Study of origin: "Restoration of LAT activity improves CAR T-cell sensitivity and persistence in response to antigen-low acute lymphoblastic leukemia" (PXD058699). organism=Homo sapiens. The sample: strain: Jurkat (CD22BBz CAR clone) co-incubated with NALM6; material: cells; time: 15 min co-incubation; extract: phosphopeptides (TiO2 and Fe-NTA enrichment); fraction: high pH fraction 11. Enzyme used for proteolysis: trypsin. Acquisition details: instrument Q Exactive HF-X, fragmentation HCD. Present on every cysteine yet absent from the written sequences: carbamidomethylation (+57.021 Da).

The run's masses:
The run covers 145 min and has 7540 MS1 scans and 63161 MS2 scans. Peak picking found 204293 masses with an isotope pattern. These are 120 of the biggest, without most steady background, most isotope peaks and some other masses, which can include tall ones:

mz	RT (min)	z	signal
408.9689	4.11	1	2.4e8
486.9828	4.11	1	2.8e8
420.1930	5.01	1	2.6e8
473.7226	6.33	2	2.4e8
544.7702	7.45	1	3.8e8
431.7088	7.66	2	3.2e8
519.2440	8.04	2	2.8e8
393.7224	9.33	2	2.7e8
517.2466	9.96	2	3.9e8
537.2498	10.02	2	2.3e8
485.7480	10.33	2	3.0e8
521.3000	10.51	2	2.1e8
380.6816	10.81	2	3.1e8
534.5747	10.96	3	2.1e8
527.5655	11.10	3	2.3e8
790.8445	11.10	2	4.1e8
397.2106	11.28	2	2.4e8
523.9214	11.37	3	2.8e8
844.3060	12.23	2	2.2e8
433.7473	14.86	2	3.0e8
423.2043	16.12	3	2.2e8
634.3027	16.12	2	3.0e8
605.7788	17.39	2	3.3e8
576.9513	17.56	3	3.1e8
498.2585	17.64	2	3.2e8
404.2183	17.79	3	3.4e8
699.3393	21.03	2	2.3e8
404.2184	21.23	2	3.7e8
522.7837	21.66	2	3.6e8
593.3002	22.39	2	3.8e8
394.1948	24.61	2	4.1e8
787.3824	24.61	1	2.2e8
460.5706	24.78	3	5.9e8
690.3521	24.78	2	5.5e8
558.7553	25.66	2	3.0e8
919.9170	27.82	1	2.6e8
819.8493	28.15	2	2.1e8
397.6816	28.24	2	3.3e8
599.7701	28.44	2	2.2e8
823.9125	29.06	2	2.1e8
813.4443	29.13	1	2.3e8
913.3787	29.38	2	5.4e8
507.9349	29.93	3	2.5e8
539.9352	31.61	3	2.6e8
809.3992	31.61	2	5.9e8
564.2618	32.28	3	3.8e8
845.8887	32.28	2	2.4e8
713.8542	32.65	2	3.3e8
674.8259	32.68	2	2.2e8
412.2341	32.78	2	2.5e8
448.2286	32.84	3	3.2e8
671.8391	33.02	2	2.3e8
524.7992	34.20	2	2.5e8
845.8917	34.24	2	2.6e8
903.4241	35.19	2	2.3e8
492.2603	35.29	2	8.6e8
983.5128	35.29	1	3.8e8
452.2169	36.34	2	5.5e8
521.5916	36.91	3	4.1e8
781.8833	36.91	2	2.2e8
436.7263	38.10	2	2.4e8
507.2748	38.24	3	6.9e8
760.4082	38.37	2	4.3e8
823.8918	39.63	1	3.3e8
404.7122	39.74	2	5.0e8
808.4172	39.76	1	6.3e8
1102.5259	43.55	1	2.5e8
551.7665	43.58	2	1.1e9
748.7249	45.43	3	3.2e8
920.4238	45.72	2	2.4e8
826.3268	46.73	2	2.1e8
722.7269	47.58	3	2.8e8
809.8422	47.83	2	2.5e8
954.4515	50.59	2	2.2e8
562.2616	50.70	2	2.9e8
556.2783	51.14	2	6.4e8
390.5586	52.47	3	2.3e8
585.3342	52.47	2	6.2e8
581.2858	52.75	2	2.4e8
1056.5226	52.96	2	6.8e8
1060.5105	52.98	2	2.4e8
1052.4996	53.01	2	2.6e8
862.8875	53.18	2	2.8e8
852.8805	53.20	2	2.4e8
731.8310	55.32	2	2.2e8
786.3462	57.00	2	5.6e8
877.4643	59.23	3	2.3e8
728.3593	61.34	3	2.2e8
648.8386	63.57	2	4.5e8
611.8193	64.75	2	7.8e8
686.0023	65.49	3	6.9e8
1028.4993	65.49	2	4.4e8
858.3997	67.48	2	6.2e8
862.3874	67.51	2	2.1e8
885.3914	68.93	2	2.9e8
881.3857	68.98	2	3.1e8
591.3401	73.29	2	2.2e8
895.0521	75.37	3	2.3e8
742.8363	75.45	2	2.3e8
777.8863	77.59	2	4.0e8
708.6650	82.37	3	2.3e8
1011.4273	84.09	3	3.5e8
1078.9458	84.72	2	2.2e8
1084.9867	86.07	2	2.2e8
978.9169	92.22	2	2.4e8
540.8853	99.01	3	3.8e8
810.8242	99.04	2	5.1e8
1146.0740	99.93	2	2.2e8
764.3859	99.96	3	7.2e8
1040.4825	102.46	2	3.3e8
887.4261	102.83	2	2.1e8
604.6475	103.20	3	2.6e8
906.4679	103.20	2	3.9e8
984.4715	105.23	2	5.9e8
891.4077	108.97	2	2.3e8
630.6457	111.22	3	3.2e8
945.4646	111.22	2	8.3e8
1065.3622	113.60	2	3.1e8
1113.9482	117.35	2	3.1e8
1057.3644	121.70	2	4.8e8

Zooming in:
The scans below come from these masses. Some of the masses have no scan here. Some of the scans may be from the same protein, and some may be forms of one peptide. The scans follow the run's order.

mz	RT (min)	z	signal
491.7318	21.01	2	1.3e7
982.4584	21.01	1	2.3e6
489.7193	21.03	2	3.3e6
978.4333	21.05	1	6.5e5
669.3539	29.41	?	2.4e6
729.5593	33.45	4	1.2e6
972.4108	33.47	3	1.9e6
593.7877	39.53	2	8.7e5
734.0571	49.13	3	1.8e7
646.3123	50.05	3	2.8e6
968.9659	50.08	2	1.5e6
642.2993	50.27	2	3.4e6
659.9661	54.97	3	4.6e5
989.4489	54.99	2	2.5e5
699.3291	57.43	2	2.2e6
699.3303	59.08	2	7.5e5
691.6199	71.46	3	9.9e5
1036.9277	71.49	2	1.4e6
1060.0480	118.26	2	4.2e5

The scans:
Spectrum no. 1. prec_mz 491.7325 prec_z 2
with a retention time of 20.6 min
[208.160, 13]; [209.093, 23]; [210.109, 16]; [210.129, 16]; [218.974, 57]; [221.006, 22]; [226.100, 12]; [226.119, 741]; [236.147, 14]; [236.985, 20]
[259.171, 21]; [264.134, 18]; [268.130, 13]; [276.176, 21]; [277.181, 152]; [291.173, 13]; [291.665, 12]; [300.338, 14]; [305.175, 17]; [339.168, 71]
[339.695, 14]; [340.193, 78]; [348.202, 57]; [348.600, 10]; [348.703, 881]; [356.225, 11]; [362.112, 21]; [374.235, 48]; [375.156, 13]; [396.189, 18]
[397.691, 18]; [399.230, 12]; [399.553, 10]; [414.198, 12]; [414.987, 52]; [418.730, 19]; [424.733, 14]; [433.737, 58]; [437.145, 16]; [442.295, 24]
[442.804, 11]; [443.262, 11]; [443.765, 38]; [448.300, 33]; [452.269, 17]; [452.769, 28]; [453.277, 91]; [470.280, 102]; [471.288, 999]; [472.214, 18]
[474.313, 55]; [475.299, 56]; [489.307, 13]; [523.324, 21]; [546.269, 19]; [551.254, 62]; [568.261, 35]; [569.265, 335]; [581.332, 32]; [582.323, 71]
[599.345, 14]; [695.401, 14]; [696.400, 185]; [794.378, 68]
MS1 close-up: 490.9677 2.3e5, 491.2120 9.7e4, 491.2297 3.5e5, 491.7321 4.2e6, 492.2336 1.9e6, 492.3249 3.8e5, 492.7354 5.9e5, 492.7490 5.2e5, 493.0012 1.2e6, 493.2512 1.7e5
Matched peaks:
  208.160 y2
  375.156 y3
  472.214 y4
  569.265 y5
  794.378 y7
  397.691 y7^2+
  414.198 b4
  277.181 y3-98
  374.235 y4-98
  471.288 y5-98
  551.254 y5-18
  236.147 y5-98^2+
  599.345 y6-98
  696.400 y7-98
  348.703 y7-98^2+
  399.230 y8-98^2+
  268.130 b3-18
  396.189 b4-18
  226.119 PQ internal
  362.112 PPS(ph) internal
Putative IDs:
  STPQPPS(ph)GK(+4) (prob. 0.99)
From: General transcription factor IIF subunit 1 (GTF2F1, P35269)

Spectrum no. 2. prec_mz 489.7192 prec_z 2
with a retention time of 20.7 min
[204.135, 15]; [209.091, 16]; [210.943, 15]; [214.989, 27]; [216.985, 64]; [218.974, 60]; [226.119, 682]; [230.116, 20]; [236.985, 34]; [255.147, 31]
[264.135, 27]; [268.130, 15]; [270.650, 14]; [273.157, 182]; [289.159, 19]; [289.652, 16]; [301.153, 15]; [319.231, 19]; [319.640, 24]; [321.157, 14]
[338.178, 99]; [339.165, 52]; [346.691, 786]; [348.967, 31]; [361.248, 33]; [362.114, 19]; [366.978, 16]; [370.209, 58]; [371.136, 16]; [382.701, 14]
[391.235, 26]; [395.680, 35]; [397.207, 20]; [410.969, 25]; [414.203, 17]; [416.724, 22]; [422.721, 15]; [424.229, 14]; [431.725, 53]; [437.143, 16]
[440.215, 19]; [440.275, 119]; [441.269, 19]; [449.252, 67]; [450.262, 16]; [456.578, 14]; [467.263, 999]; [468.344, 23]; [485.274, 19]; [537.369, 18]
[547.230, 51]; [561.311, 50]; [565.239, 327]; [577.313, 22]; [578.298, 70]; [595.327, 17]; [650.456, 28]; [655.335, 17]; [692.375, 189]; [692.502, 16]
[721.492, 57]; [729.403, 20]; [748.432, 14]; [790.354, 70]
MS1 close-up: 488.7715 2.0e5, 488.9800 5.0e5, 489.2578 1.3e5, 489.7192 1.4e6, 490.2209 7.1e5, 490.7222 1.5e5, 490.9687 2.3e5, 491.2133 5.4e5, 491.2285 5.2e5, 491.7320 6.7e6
Relative to scan 1, this peptide measures about 4.03 Da lighter. Shared peaks include scan 1's b4. Shifted by that mass, divided by the ion's charge: scan 1's y2 to 204.135, y3 to 371.136, y5 to 565.239, y7 to 790.354, y7^2+ to 395.680.
Matched peaks:
  204.135 y2
  371.136 y3
  565.239 y5
  790.354 y7
  395.680 y7^2+
  414.203 b4
  273.157 y3-98
  370.209 y4-98
  467.263 y5-98
  547.230 y5-18
  595.327 y6-98
  692.375 y7-98
  346.691 y7-98^2+
  268.130 b3-18
  226.119 PQ internal
  362.114 PPS(ph) internal
Putative IDs:
  STPQPPS(ph)GK (prob. 0.99)
From: General transcription factor IIF subunit 1 (GTF2F1, P35269)

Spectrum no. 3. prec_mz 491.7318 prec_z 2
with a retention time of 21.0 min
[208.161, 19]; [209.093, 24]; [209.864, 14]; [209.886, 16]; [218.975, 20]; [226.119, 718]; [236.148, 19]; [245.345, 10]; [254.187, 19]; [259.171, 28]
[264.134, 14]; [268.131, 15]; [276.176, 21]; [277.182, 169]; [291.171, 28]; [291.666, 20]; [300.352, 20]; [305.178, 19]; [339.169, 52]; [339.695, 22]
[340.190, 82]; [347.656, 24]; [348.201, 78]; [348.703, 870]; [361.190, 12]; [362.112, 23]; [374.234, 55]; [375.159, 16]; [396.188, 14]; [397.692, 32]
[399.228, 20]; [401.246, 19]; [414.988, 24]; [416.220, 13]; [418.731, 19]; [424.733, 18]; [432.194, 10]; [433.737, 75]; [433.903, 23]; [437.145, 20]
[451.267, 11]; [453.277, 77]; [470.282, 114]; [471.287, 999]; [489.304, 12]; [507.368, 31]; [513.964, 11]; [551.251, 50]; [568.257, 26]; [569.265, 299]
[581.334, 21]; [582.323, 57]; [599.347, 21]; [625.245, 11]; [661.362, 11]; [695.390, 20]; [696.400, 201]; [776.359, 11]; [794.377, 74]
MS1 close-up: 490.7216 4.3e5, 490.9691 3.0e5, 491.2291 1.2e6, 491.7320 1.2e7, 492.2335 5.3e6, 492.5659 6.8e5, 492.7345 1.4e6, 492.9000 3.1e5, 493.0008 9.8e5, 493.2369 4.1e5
Same precursor as scan 1 and at about the same time. Shared peaks include scan 1's y2, y3, y5, y7 and y7^2+.
Matched peaks:
  208.161 y2
  375.159 y3
  569.265 y5
  794.377 y7
  397.692 y7^2+
  277.182 y3-98
  374.234 y4-98
  471.287 y5-98
  551.251 y5-18
  236.148 y5-98^2+
  599.347 y6-98
  696.400 y7-98
  776.359 y7-18
  348.703 y7-98^2+
  399.228 y8-98^2+
  268.131 b3-18
  396.188 b4-18
  226.119 PQ internal
  362.112 PPS(ph) internal
Putative IDs:
  STPQPPS(ph)GK(+4) (prob. 0.99)
From: General transcription factor IIF subunit 1 (GTF2F1, P35269)

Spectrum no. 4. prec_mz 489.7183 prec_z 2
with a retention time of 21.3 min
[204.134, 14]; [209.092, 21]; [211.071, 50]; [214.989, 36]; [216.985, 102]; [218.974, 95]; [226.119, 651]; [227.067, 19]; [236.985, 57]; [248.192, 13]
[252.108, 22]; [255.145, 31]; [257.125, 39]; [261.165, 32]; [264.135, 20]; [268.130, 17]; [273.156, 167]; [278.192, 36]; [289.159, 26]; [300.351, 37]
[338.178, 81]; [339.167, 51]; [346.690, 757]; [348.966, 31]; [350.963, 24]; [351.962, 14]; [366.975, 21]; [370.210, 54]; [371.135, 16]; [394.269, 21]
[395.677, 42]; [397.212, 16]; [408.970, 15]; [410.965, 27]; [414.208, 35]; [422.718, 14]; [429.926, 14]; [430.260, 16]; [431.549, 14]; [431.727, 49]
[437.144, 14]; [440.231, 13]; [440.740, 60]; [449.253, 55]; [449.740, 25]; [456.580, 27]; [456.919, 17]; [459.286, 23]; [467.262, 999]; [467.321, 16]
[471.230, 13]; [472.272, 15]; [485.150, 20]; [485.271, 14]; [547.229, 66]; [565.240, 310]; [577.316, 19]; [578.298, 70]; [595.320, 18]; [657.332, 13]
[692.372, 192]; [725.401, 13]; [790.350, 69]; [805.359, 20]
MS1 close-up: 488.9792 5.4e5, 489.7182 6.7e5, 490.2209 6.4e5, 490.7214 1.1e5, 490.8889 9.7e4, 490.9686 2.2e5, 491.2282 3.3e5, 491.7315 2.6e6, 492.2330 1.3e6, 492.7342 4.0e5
The same precursor as scan 2. The peaks in common include that scan's y2, y3, y5, y7 and y7^2+.
Matched peaks:
  204.134 y2
  371.135 y3
  565.240 y5
  790.350 y7
  395.677 y7^2+
  273.156 y3-98
  370.210 y4-98
  467.262 y5-98
  547.229 y5-18
  595.320 y6-98
  692.372 y7-98
  346.690 y7-98^2+
  397.212 y8-98^2+
  268.130 b3-18
  226.119 PQ internal
Putative IDs:
  STPQPPS(ph)GK (prob. 0.99)
From: General transcription factor IIF subunit 1 (GTF2F1, P35269)

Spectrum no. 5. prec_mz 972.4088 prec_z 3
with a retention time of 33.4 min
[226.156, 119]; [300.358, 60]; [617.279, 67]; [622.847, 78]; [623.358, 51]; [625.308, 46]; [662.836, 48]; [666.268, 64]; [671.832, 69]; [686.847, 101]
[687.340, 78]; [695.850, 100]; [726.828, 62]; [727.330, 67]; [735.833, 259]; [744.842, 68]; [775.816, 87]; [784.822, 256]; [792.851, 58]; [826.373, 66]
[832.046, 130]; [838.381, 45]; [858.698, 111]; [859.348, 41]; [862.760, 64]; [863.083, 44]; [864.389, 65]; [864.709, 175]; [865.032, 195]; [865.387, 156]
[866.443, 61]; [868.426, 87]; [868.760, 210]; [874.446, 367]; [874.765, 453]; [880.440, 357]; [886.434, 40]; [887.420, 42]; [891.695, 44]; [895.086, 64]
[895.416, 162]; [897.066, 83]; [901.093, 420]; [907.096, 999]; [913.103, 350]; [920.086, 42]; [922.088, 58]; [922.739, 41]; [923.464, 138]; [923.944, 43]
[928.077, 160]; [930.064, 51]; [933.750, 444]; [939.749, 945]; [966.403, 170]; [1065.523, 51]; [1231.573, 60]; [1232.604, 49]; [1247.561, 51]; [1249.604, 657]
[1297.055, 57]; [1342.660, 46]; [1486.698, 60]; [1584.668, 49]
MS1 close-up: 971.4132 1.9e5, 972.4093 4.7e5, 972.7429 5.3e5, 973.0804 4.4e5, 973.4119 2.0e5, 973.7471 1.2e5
Matched peaks:
  1065.523 y11
  1249.604 y13
  625.308 y13^2+
  792.851 y16^2+
  226.156 b2
  666.268 b12^2+
  617.279 b12-98^2+
  784.822 b15-98^2+
  939.749 prec-98^3+
  966.403 prec-18^3+
Putative IDs:
  KPS(ph)GGSS(ph)RGNSRPGT(ph)PSAEGGSTSSTLR (prob. 0.15)
  KPS(ph)GGS(ph)SRGNSRPGT(ph)PSAEGGSTSSTLR (prob. 0.15)
  KPSGGS(ph)S(ph)RGNSRPGT(ph)PSAEGGSTSSTLR (prob. 0.10)
  KPS(ph)GGSSRGNS(ph)RPGT(ph)PSAEGGSTSSTLR (prob. 0.10)
Positional isomers that this scan does not fully resolve.
From: General transcription factor IIF subunit 1 (GTF2F1, P35269), if the peptide is right

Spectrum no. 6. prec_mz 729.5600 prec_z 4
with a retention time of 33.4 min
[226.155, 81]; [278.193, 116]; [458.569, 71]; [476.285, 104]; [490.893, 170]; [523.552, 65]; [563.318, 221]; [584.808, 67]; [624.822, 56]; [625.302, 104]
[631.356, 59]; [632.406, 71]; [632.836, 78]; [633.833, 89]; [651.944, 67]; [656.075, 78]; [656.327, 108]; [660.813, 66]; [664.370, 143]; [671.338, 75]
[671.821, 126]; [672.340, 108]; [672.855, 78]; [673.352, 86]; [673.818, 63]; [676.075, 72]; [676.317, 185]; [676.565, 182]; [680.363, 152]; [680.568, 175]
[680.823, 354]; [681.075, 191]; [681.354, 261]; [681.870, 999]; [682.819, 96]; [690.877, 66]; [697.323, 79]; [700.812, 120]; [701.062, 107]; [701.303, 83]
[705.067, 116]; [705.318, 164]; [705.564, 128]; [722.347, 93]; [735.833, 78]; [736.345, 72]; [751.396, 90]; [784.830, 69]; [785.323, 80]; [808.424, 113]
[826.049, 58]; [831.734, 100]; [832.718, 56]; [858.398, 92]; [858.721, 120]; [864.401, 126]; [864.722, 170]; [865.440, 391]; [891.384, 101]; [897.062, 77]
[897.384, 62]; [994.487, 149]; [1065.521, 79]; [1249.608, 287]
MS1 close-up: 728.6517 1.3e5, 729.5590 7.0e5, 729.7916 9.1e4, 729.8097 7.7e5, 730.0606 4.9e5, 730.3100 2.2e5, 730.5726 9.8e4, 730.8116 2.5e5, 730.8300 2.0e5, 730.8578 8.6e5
Matched peaks:
  476.285 y4
  563.318 y5
  664.370 y6
  751.396 y7
  808.424 y8
  865.440 y9
  994.487 y10
  1065.521 y11
  1249.608 y13
  625.302 y13^2+
  226.155 b2
  784.830 b15-98^2+
  705.067 prec-98^4+
  705.318 prec-98^4+ isotope
  705.564 prec-98^4+ 2nd isotope
Putative IDs:
  KPS(ph)GGSSRGNS(ph)RPGT(ph)PSAEGGSTSSTLR (prob. 0.15)
  KPS(ph)GGSS(ph)RGNSRPGT(ph)PSAEGGSTSSTLR (prob. 0.15)
  KPS(ph)GGS(ph)SRGNSRPGT(ph)PSAEGGSTSSTLR (prob. 0.15)
  KPSGGS(ph)SRGNS(ph)RPGT(ph)PSAEGGSTSSTLR (prob. 0.10)
Positional isomers that this scan does not fully resolve.
From: General transcription factor IIF subunit 1 (GTF2F1, P35269), if the peptide is right

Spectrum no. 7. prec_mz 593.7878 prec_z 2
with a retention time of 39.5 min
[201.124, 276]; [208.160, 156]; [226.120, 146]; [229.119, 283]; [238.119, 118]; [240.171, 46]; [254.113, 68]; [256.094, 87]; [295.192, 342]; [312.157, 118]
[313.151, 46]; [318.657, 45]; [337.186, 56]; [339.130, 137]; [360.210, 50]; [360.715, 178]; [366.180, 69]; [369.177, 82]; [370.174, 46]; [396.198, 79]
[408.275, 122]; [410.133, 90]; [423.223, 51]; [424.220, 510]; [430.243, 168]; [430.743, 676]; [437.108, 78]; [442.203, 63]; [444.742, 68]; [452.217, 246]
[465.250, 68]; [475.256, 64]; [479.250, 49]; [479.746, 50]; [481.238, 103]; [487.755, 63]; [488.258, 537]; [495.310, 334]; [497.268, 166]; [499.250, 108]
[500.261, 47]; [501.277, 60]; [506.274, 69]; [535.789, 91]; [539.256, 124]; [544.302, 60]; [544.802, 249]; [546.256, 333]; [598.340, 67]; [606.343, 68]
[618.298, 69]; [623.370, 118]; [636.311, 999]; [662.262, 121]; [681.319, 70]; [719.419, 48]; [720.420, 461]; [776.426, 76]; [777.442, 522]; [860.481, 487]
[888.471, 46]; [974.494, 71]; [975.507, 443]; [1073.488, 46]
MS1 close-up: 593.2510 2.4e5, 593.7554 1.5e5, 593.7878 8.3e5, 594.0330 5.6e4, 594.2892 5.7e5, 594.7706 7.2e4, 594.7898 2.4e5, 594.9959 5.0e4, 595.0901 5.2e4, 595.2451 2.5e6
Matched peaks:
  208.160 y2
  295.192 y3
  408.275 y4
  495.310 y5
  623.370 y6
  720.420 y7
  360.715 y7^2+
  777.442 y8
  1073.488 y10
  229.119 b2
  410.133 b3
  606.343 y6-17
  860.481 y9-98
  430.743 y9-98^2+
  975.507 y10-98
  488.258 y10-98^2+
  312.157 b3-98
  369.177 b4-98
  681.319 b7-98
  201.124 a2
  544.802 prec-98^2+
  226.120 PQ internal
  313.151 PQS internal
  370.174 GPQS internal
Putative IDs:
  LDT(ph)GPQSLSGK(+4) (prob. 0.99)
From: General transcription factor IIF subunit 1 (GTF2F1, P35269)

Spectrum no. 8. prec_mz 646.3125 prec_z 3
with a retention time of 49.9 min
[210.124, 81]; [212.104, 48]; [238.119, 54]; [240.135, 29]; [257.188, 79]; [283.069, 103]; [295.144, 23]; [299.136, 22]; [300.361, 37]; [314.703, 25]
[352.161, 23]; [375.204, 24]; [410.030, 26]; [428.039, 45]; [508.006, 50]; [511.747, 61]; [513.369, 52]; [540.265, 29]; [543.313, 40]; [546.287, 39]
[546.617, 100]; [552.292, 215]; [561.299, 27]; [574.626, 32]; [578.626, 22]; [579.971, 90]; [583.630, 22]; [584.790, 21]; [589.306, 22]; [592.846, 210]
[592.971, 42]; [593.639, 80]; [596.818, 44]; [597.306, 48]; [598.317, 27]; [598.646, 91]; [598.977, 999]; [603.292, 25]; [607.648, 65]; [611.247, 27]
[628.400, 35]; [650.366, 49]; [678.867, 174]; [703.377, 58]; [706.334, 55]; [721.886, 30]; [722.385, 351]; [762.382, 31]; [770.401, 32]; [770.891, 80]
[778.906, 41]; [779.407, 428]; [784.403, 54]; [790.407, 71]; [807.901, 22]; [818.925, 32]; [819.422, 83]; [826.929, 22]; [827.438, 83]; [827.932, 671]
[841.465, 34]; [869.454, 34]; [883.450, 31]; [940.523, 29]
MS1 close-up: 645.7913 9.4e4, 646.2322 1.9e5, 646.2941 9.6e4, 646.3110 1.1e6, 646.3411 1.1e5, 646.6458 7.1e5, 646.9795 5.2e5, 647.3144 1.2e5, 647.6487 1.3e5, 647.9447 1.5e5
Matched peaks:
  513.369 y4
  257.188 y4^2+
  628.400 y5
  314.703 y5^2+
  543.313 y9^2+
  592.846 y10^2+
  650.366 y11^2+
  678.867 y12^2+
  722.385 y13^2+
  779.407 y14^2+
  827.932 y15^2+
  552.292 y15^3+
  283.069 b2
  841.465 y7-17
  940.523 y8-17
  770.401 y14-18^2+
  770.891 y14-17^2+
  818.925 y15-18^2+
  819.422 y15-17^2+
  869.454 y16-98^2+
  212.104 PN internal
  299.136 PNS internal
Putative IDs:
  TT(ph)PNSGDVQVTEDAVR(+6)R(+6) (prob. 0.95)
From: General transcription factor IIF subunit 1 (GTF2F1, P35269)

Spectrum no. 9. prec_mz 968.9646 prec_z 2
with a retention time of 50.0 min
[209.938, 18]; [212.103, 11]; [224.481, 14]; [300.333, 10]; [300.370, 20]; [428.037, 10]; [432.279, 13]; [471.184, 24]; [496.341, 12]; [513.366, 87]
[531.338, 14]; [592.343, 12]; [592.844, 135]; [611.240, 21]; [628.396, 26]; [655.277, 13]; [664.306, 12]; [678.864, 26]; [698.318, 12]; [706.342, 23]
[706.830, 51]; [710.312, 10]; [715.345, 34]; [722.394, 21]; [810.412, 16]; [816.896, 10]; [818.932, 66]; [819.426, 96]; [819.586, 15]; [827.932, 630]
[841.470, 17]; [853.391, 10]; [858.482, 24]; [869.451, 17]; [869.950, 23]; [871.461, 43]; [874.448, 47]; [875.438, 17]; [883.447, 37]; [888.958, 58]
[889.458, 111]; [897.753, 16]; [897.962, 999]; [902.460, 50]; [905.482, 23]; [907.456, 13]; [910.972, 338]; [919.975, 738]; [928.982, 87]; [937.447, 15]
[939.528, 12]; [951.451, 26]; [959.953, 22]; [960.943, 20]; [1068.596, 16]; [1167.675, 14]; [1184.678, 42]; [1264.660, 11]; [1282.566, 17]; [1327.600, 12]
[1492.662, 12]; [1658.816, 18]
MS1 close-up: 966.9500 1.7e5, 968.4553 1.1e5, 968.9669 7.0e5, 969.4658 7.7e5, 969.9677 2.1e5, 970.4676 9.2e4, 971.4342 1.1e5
Same neutral mass as scan 8, at another charge and at about the same time. The peaks in common include that scan's y4, y5, y10^2+, y12^2+ and y15^2+.
Matched peaks:
  513.366 y4
  628.396 y5
  858.482 y7
  1184.678 y10
  592.844 y10^2+
  678.864 y12^2+
  827.932 y15^2+
  496.341 y4-17
  1068.596 y9-17
  818.932 y15-18^2+
  819.426 y15-17^2+
  869.451 y16-98^2+
  655.277 b7-98
  1658.816 b16-98
  919.975 prec-98^2+
  959.953 prec-18^2+
  212.103 PN internal
  471.184 PNSGD internal
  869.950 y16-98^2+ isotope
Putative IDs:
  TT(ph)PNSGDVQVTEDAVR(+6)R(+6) (prob. 0.98)
From: General transcription factor IIF subunit 1 (GTF2F1, P35269)

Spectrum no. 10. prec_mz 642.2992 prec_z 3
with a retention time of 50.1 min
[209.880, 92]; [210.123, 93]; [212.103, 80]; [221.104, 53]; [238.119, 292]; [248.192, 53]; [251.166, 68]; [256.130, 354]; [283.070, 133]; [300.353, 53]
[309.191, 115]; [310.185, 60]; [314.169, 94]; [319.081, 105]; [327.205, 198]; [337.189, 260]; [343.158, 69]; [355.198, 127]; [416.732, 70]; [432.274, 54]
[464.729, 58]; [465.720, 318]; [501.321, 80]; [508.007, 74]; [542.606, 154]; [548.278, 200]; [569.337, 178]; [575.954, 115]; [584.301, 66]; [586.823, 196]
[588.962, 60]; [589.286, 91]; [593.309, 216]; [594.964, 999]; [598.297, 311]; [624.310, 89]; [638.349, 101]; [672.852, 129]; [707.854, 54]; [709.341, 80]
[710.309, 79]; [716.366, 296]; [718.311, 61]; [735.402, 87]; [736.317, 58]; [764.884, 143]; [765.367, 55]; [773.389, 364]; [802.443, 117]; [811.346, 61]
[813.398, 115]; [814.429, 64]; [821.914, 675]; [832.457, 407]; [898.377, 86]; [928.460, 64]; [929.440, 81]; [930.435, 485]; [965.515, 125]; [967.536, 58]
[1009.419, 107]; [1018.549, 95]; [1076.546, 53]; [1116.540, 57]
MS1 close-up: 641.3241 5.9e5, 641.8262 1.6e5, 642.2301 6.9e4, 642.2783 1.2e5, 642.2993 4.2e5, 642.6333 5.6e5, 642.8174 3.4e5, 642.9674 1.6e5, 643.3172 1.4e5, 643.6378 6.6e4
Against scan 9, this peptide measures about 12.04 Da lighter. Moved by the same mass, divided by the ion's charge: scan 9's y4 to 501.321, y10^2+ to 586.823, y12^2+ to 672.852, y15^2+ to 821.914.
Matched peaks:
  501.321 y4
  251.166 y4^2+
  586.823 y10^2+
  672.852 y12^2+
  716.366 y13^2+
  773.389 y14^2+
  821.914 y15^2+
  548.278 y15^3+
  283.070 b2
  707.854 y13-17^2+
  764.884 y14-17^2+
  813.398 y15-17^2+
  327.205 VQV internal
Putative IDs:
  TT(ph)PNSGDVQVTEDAVRR (prob. 0.65)
  T(ph)TPNSGDVQVTEDAVRR (prob. 0.25)
Positional isomers that this scan does not fully resolve.
From: General transcription factor IIF subunit 1 (GTF2F1, P35269)

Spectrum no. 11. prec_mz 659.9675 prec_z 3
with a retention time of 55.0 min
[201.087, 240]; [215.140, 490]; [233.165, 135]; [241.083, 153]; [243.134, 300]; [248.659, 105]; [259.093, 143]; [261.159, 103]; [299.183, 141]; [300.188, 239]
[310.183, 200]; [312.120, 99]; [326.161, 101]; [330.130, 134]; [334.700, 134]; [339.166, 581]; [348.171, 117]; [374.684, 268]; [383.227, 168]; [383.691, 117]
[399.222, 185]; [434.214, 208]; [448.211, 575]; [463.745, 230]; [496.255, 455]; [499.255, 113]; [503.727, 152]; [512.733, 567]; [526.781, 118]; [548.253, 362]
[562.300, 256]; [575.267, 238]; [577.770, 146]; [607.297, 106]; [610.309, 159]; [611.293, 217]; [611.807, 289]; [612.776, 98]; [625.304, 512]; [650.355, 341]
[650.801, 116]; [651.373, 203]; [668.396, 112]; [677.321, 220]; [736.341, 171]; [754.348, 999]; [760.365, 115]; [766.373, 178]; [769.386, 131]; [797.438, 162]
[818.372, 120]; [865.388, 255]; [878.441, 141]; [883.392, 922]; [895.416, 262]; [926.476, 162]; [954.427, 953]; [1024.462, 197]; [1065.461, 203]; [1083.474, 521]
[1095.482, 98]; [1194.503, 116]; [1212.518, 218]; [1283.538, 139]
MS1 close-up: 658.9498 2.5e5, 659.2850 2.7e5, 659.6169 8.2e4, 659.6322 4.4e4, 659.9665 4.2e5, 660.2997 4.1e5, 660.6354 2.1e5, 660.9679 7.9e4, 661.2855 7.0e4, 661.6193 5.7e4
Matched peaks:
  310.183 y2
  496.255 y3
  625.304 y4
  754.348 y5
  883.392 y6
  954.427 y7
  1083.474 y8
  1212.518 y9
  1283.538 y10
  300.188 b2
  348.171 b5^2+
  766.373 b6
  383.691 b6^2+
  895.416 b7
  448.211 b7^2+
  1024.462 b8
  512.733 b8^2+
  1095.482 b9
  548.253 b9^2+
  612.776 b10^2+
  607.297 y4-18
  736.341 y5-18
  865.388 y6-18
  1065.461 y8-18
  1194.503 y9-18
  383.227 b3-98
  248.659 b4-98^2+
  677.321 b5-18
  299.183 b5-98^2+
  339.166 b5-18^2+
  668.396 b6-98
  334.700 b6-98^2+
  374.684 b6-18^2+
  797.438 b7-98
  399.222 b7-98^2+
  926.476 b8-98
  463.745 b8-98^2+
  503.727 b8-18^2+
  201.087 AE internal
  215.140 LT internal
  241.083 EE-18 internal
  259.093 EE internal
  312.120 AEE-18 internal
  330.130 AEE internal
Putative IDs:
  HR(+6)T(ph)LTAEEAEEEWER(+6) (prob. 0.99)
From: General transcription factor IIF subunit 1 (GTF2F1, P35269)

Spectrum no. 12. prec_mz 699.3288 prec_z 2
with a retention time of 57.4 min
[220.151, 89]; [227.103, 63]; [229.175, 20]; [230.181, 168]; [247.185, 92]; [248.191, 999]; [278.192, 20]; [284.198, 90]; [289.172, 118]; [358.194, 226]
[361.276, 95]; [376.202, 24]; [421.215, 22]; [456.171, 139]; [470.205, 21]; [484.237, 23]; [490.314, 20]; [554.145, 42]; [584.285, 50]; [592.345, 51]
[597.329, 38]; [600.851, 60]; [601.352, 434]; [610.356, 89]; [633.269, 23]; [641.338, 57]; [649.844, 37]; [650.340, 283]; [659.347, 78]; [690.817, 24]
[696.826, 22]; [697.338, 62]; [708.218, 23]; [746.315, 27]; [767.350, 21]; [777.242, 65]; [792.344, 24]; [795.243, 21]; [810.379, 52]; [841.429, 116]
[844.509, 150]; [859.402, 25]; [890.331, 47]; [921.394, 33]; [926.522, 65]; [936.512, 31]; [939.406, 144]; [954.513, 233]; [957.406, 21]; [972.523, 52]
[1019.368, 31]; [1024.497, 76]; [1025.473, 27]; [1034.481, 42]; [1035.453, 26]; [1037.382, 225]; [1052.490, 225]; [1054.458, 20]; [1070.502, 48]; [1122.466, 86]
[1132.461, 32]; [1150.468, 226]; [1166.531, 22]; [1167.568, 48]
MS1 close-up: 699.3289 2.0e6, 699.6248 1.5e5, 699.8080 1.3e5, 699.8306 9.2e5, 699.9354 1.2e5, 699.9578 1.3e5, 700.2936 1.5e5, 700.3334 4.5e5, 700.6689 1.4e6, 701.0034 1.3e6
Matched peaks:
  248.191 y2
  361.276 y3
  490.314 y4
  844.509 y8
  220.151 b2
  554.145 b4
  708.218 b6
  1037.382 b9
  1150.468 b10
  230.181 y2-18
  289.172 b3-98
  456.171 b4-98
  777.242 b7-18
  890.331 b8-18
  939.406 b9-98
  1019.368 b9-18
  470.205 b9-98^2+
  1052.490 b10-98
  1132.461 b10-18
  1122.466 a10
  650.340 prec-98^2+
  690.817 prec-17^2+
  597.329 PGSLEI internal
Putative IDs:
  R(+6)GS(ph)S(ph)PGSLEIPK(+4) (prob. 0.99)
From: Ral GTPase-activating protein subunit alpha-1 (RALGAPA1, Q6GYQ0)

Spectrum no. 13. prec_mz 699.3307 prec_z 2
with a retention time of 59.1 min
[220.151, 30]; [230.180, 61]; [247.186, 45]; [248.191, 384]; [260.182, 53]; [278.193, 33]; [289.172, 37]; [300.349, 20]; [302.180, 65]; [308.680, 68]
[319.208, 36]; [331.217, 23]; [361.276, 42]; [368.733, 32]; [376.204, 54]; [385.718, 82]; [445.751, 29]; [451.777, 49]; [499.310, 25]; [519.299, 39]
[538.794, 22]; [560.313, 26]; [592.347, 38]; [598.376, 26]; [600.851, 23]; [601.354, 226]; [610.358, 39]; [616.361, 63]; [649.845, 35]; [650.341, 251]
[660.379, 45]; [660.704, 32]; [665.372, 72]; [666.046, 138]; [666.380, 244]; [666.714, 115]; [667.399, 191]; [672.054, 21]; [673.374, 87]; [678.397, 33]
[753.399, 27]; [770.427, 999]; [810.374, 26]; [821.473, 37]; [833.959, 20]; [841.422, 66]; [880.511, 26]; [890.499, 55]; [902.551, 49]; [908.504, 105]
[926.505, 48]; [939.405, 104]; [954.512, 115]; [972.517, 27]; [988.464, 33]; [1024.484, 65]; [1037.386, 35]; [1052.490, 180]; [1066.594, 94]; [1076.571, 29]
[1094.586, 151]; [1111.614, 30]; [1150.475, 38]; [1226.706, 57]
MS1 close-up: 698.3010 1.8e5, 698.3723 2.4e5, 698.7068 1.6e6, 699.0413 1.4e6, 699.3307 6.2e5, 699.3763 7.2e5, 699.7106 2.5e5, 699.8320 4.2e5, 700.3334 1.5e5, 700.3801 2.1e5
The same precursor as scan 12, but 2 min later. A modification may sit on another residue here, which would move the fragments between the two sites. Recurring here: scan 12's b2, b9, b10, y2 and y3.
Matched peaks:
  248.191 y2
  361.276 y3
  220.151 b2
  1037.386 b9
  1150.475 b10
  230.180 y2-18
  289.172 b3-18
  376.204 b4-98
  810.374 b8-98
  939.405 b9-98
  1052.490 b10-98
  650.341 prec-98^2+
Putative IDs:
  R(+6)GSS(ph)PGS(ph)LEIPK(+4) (prob. 0.50)
  R(+6)GS(ph)SPGS(ph)LEIPK(+4) (prob. 0.35)
Positional isomers that this scan does not fully resolve.
From: Ral GTPase-activating protein subunit alpha-1 (RALGAPA1, Q6GYQ0)

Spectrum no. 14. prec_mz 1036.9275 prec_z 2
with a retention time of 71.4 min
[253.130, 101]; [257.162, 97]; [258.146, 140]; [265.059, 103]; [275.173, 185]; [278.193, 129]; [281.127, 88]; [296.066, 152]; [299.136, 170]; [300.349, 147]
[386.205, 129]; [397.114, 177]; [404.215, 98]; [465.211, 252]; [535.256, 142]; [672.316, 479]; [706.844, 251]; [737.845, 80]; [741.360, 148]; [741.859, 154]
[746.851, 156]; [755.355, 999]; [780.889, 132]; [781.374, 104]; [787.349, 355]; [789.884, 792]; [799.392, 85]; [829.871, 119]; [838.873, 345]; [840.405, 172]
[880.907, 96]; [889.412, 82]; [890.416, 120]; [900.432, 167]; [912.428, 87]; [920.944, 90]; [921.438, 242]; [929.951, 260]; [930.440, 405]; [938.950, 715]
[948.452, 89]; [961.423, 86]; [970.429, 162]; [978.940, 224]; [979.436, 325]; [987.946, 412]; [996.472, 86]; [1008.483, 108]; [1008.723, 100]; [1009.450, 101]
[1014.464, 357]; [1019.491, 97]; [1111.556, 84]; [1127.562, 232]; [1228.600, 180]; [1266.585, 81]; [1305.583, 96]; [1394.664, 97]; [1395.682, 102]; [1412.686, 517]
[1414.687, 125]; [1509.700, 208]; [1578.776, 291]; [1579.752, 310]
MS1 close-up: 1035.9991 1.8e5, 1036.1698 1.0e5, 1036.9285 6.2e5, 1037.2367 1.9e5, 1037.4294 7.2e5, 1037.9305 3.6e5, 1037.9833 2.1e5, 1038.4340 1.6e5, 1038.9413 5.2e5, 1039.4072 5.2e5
Matched peaks:
  275.173 y2
  404.215 y3
  535.256 y4
  672.316 y5
  787.349 y6
  900.432 y7
  1014.464 y8
  1127.562 y9
  1228.600 y10
  1412.686 y12
  706.844 y12^2+
  838.873 y14^2+
  296.066 b2
  397.114 b3
  257.162 y2-18
  258.146 y2-17
  386.205 y3-18
  996.472 y8-18
  1394.664 y12-18
  741.360 y13-98^2+
  1578.776 y14-98
  789.884 y14-98^2+
  829.871 y14-18^2+
  840.405 y15-98^2+
  299.136 b3-98
  987.946 prec-98^2+
  265.059 PS(ph) internal
  741.859 y13-98^2+ isotope
Putative IDs:
  S(ph)QTPS(ph)PSTLNIDHMEQK (prob. 0.98)
From: Ral GTPase-activating protein subunit alpha-1 (RALGAPA1, Q6GYQ0)

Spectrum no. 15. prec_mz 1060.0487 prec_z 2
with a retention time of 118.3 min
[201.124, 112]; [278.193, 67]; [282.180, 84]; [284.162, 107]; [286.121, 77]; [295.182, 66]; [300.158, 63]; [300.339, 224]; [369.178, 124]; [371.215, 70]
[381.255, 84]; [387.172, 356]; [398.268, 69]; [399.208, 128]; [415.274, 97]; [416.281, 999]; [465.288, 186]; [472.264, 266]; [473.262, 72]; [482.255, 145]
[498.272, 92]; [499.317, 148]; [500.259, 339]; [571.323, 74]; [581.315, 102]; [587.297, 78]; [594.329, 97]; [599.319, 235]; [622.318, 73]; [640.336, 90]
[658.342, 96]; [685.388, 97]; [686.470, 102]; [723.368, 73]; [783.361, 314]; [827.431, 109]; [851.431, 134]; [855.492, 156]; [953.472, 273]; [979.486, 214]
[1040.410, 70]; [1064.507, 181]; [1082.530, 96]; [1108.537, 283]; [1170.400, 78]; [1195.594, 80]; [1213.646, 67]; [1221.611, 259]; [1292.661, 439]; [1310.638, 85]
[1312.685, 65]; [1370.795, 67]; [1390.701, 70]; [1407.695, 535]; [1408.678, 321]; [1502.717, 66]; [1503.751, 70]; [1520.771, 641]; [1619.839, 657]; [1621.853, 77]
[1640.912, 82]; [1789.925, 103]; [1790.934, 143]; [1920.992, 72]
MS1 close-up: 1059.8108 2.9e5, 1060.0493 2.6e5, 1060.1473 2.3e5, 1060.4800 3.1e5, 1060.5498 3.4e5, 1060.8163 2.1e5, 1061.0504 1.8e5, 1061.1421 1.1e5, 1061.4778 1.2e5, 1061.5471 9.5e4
Matched peaks:
  295.182 y2
  465.288 y4
  594.329 y5
  723.368 y6
  851.431 y7
  979.486 y8
  1108.537 y9
  1221.611 y10
  1292.661 y11
  1407.695 y12
  1520.771 y13
  1619.839 y14
  1789.925 y16
  1920.992 y17
  387.172 b4
  500.259 b5
  599.319 b6
  827.431 b8
  1503.751 y13-17
  581.315 b6-18
  571.323 a6
  286.121 PMG internal
  300.158 LDA internal
  399.208 PMGI internal
  498.272 PMGIV internal
  1790.934 y16 isotope
Putative IDs:
  TPMGIVLDALEQQEEGINR(+6) (prob. 0.99)
From: PRA1 family protein 3 (ARL6IP5, O75915)

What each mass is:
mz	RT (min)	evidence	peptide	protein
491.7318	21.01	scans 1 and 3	STPQPPS(ph)GK(+4)	GTF2F1
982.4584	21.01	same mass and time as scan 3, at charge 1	STPQPPS(ph)GK(+4)	GTF2F1
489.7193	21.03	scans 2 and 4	STPQPPS(ph)GK	GTF2F1
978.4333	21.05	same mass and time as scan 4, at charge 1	STPQPPS(ph)GK	GTF2F1
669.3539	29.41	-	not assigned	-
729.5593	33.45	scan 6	KPS(ph)GGSSRGNS(ph)RPGT(ph)PSAEGGSTSSTLR (only a guess)	GTF2F1, if the peptide is right
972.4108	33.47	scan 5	KPS(ph)GGSS(ph)RGNSRPGT(ph)PSAEGGSTSSTLR (only a guess)	GTF2F1, if the peptide is right
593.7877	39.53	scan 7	LDT(ph)GPQSLSGK(+4)	GTF2F1
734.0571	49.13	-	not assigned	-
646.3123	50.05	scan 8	TT(ph)PNSGDVQVTEDAVR(+6)R(+6)	GTF2F1
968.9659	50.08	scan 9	TT(ph)PNSGDVQVTEDAVR(+6)R(+6)	GTF2F1
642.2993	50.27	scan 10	TT(ph)PNSGDVQVTEDAVRR (site uncertain)	GTF2F1
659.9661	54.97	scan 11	HR(+6)T(ph)LTAEEAEEEWER(+6)	GTF2F1
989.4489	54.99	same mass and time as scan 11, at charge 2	HR(+6)T(ph)LTAEEAEEEWER(+6)	GTF2F1
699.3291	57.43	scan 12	R(+6)GS(ph)S(ph)PGSLEIPK(+4)	RALGAPA1
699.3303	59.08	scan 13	R(+6)GSS(ph)PGS(ph)LEIPK(+4) (site uncertain)	RALGAPA1
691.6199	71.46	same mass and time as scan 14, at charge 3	S(ph)QTPS(ph)PSTLNIDHMEQK	RALGAPA1
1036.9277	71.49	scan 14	S(ph)QTPS(ph)PSTLNIDHMEQK	RALGAPA1
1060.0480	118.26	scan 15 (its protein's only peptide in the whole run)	TPMGIVLDALEQQEEGINR(+6)	ARL6IP5 (rests on one peptide)

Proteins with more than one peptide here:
- Scans 1, 2, 3, 4, 7, 8, 9, 10 and 11: 4 peptides of General transcription factor IIF subunit 1 (GTF2F1, P35269). These scans cover residues 152-166 and 425-461 of its 517 residues. Scans 5 and 6 may belong here too.
- Scans 12, 13 and 14: 2 peptides of Ral GTPase-activating protein subunit alpha-1 (RALGAPA1, Q6GYQ0). These scans cover residues 858-869 and 1000-1016 of its 2036 residues.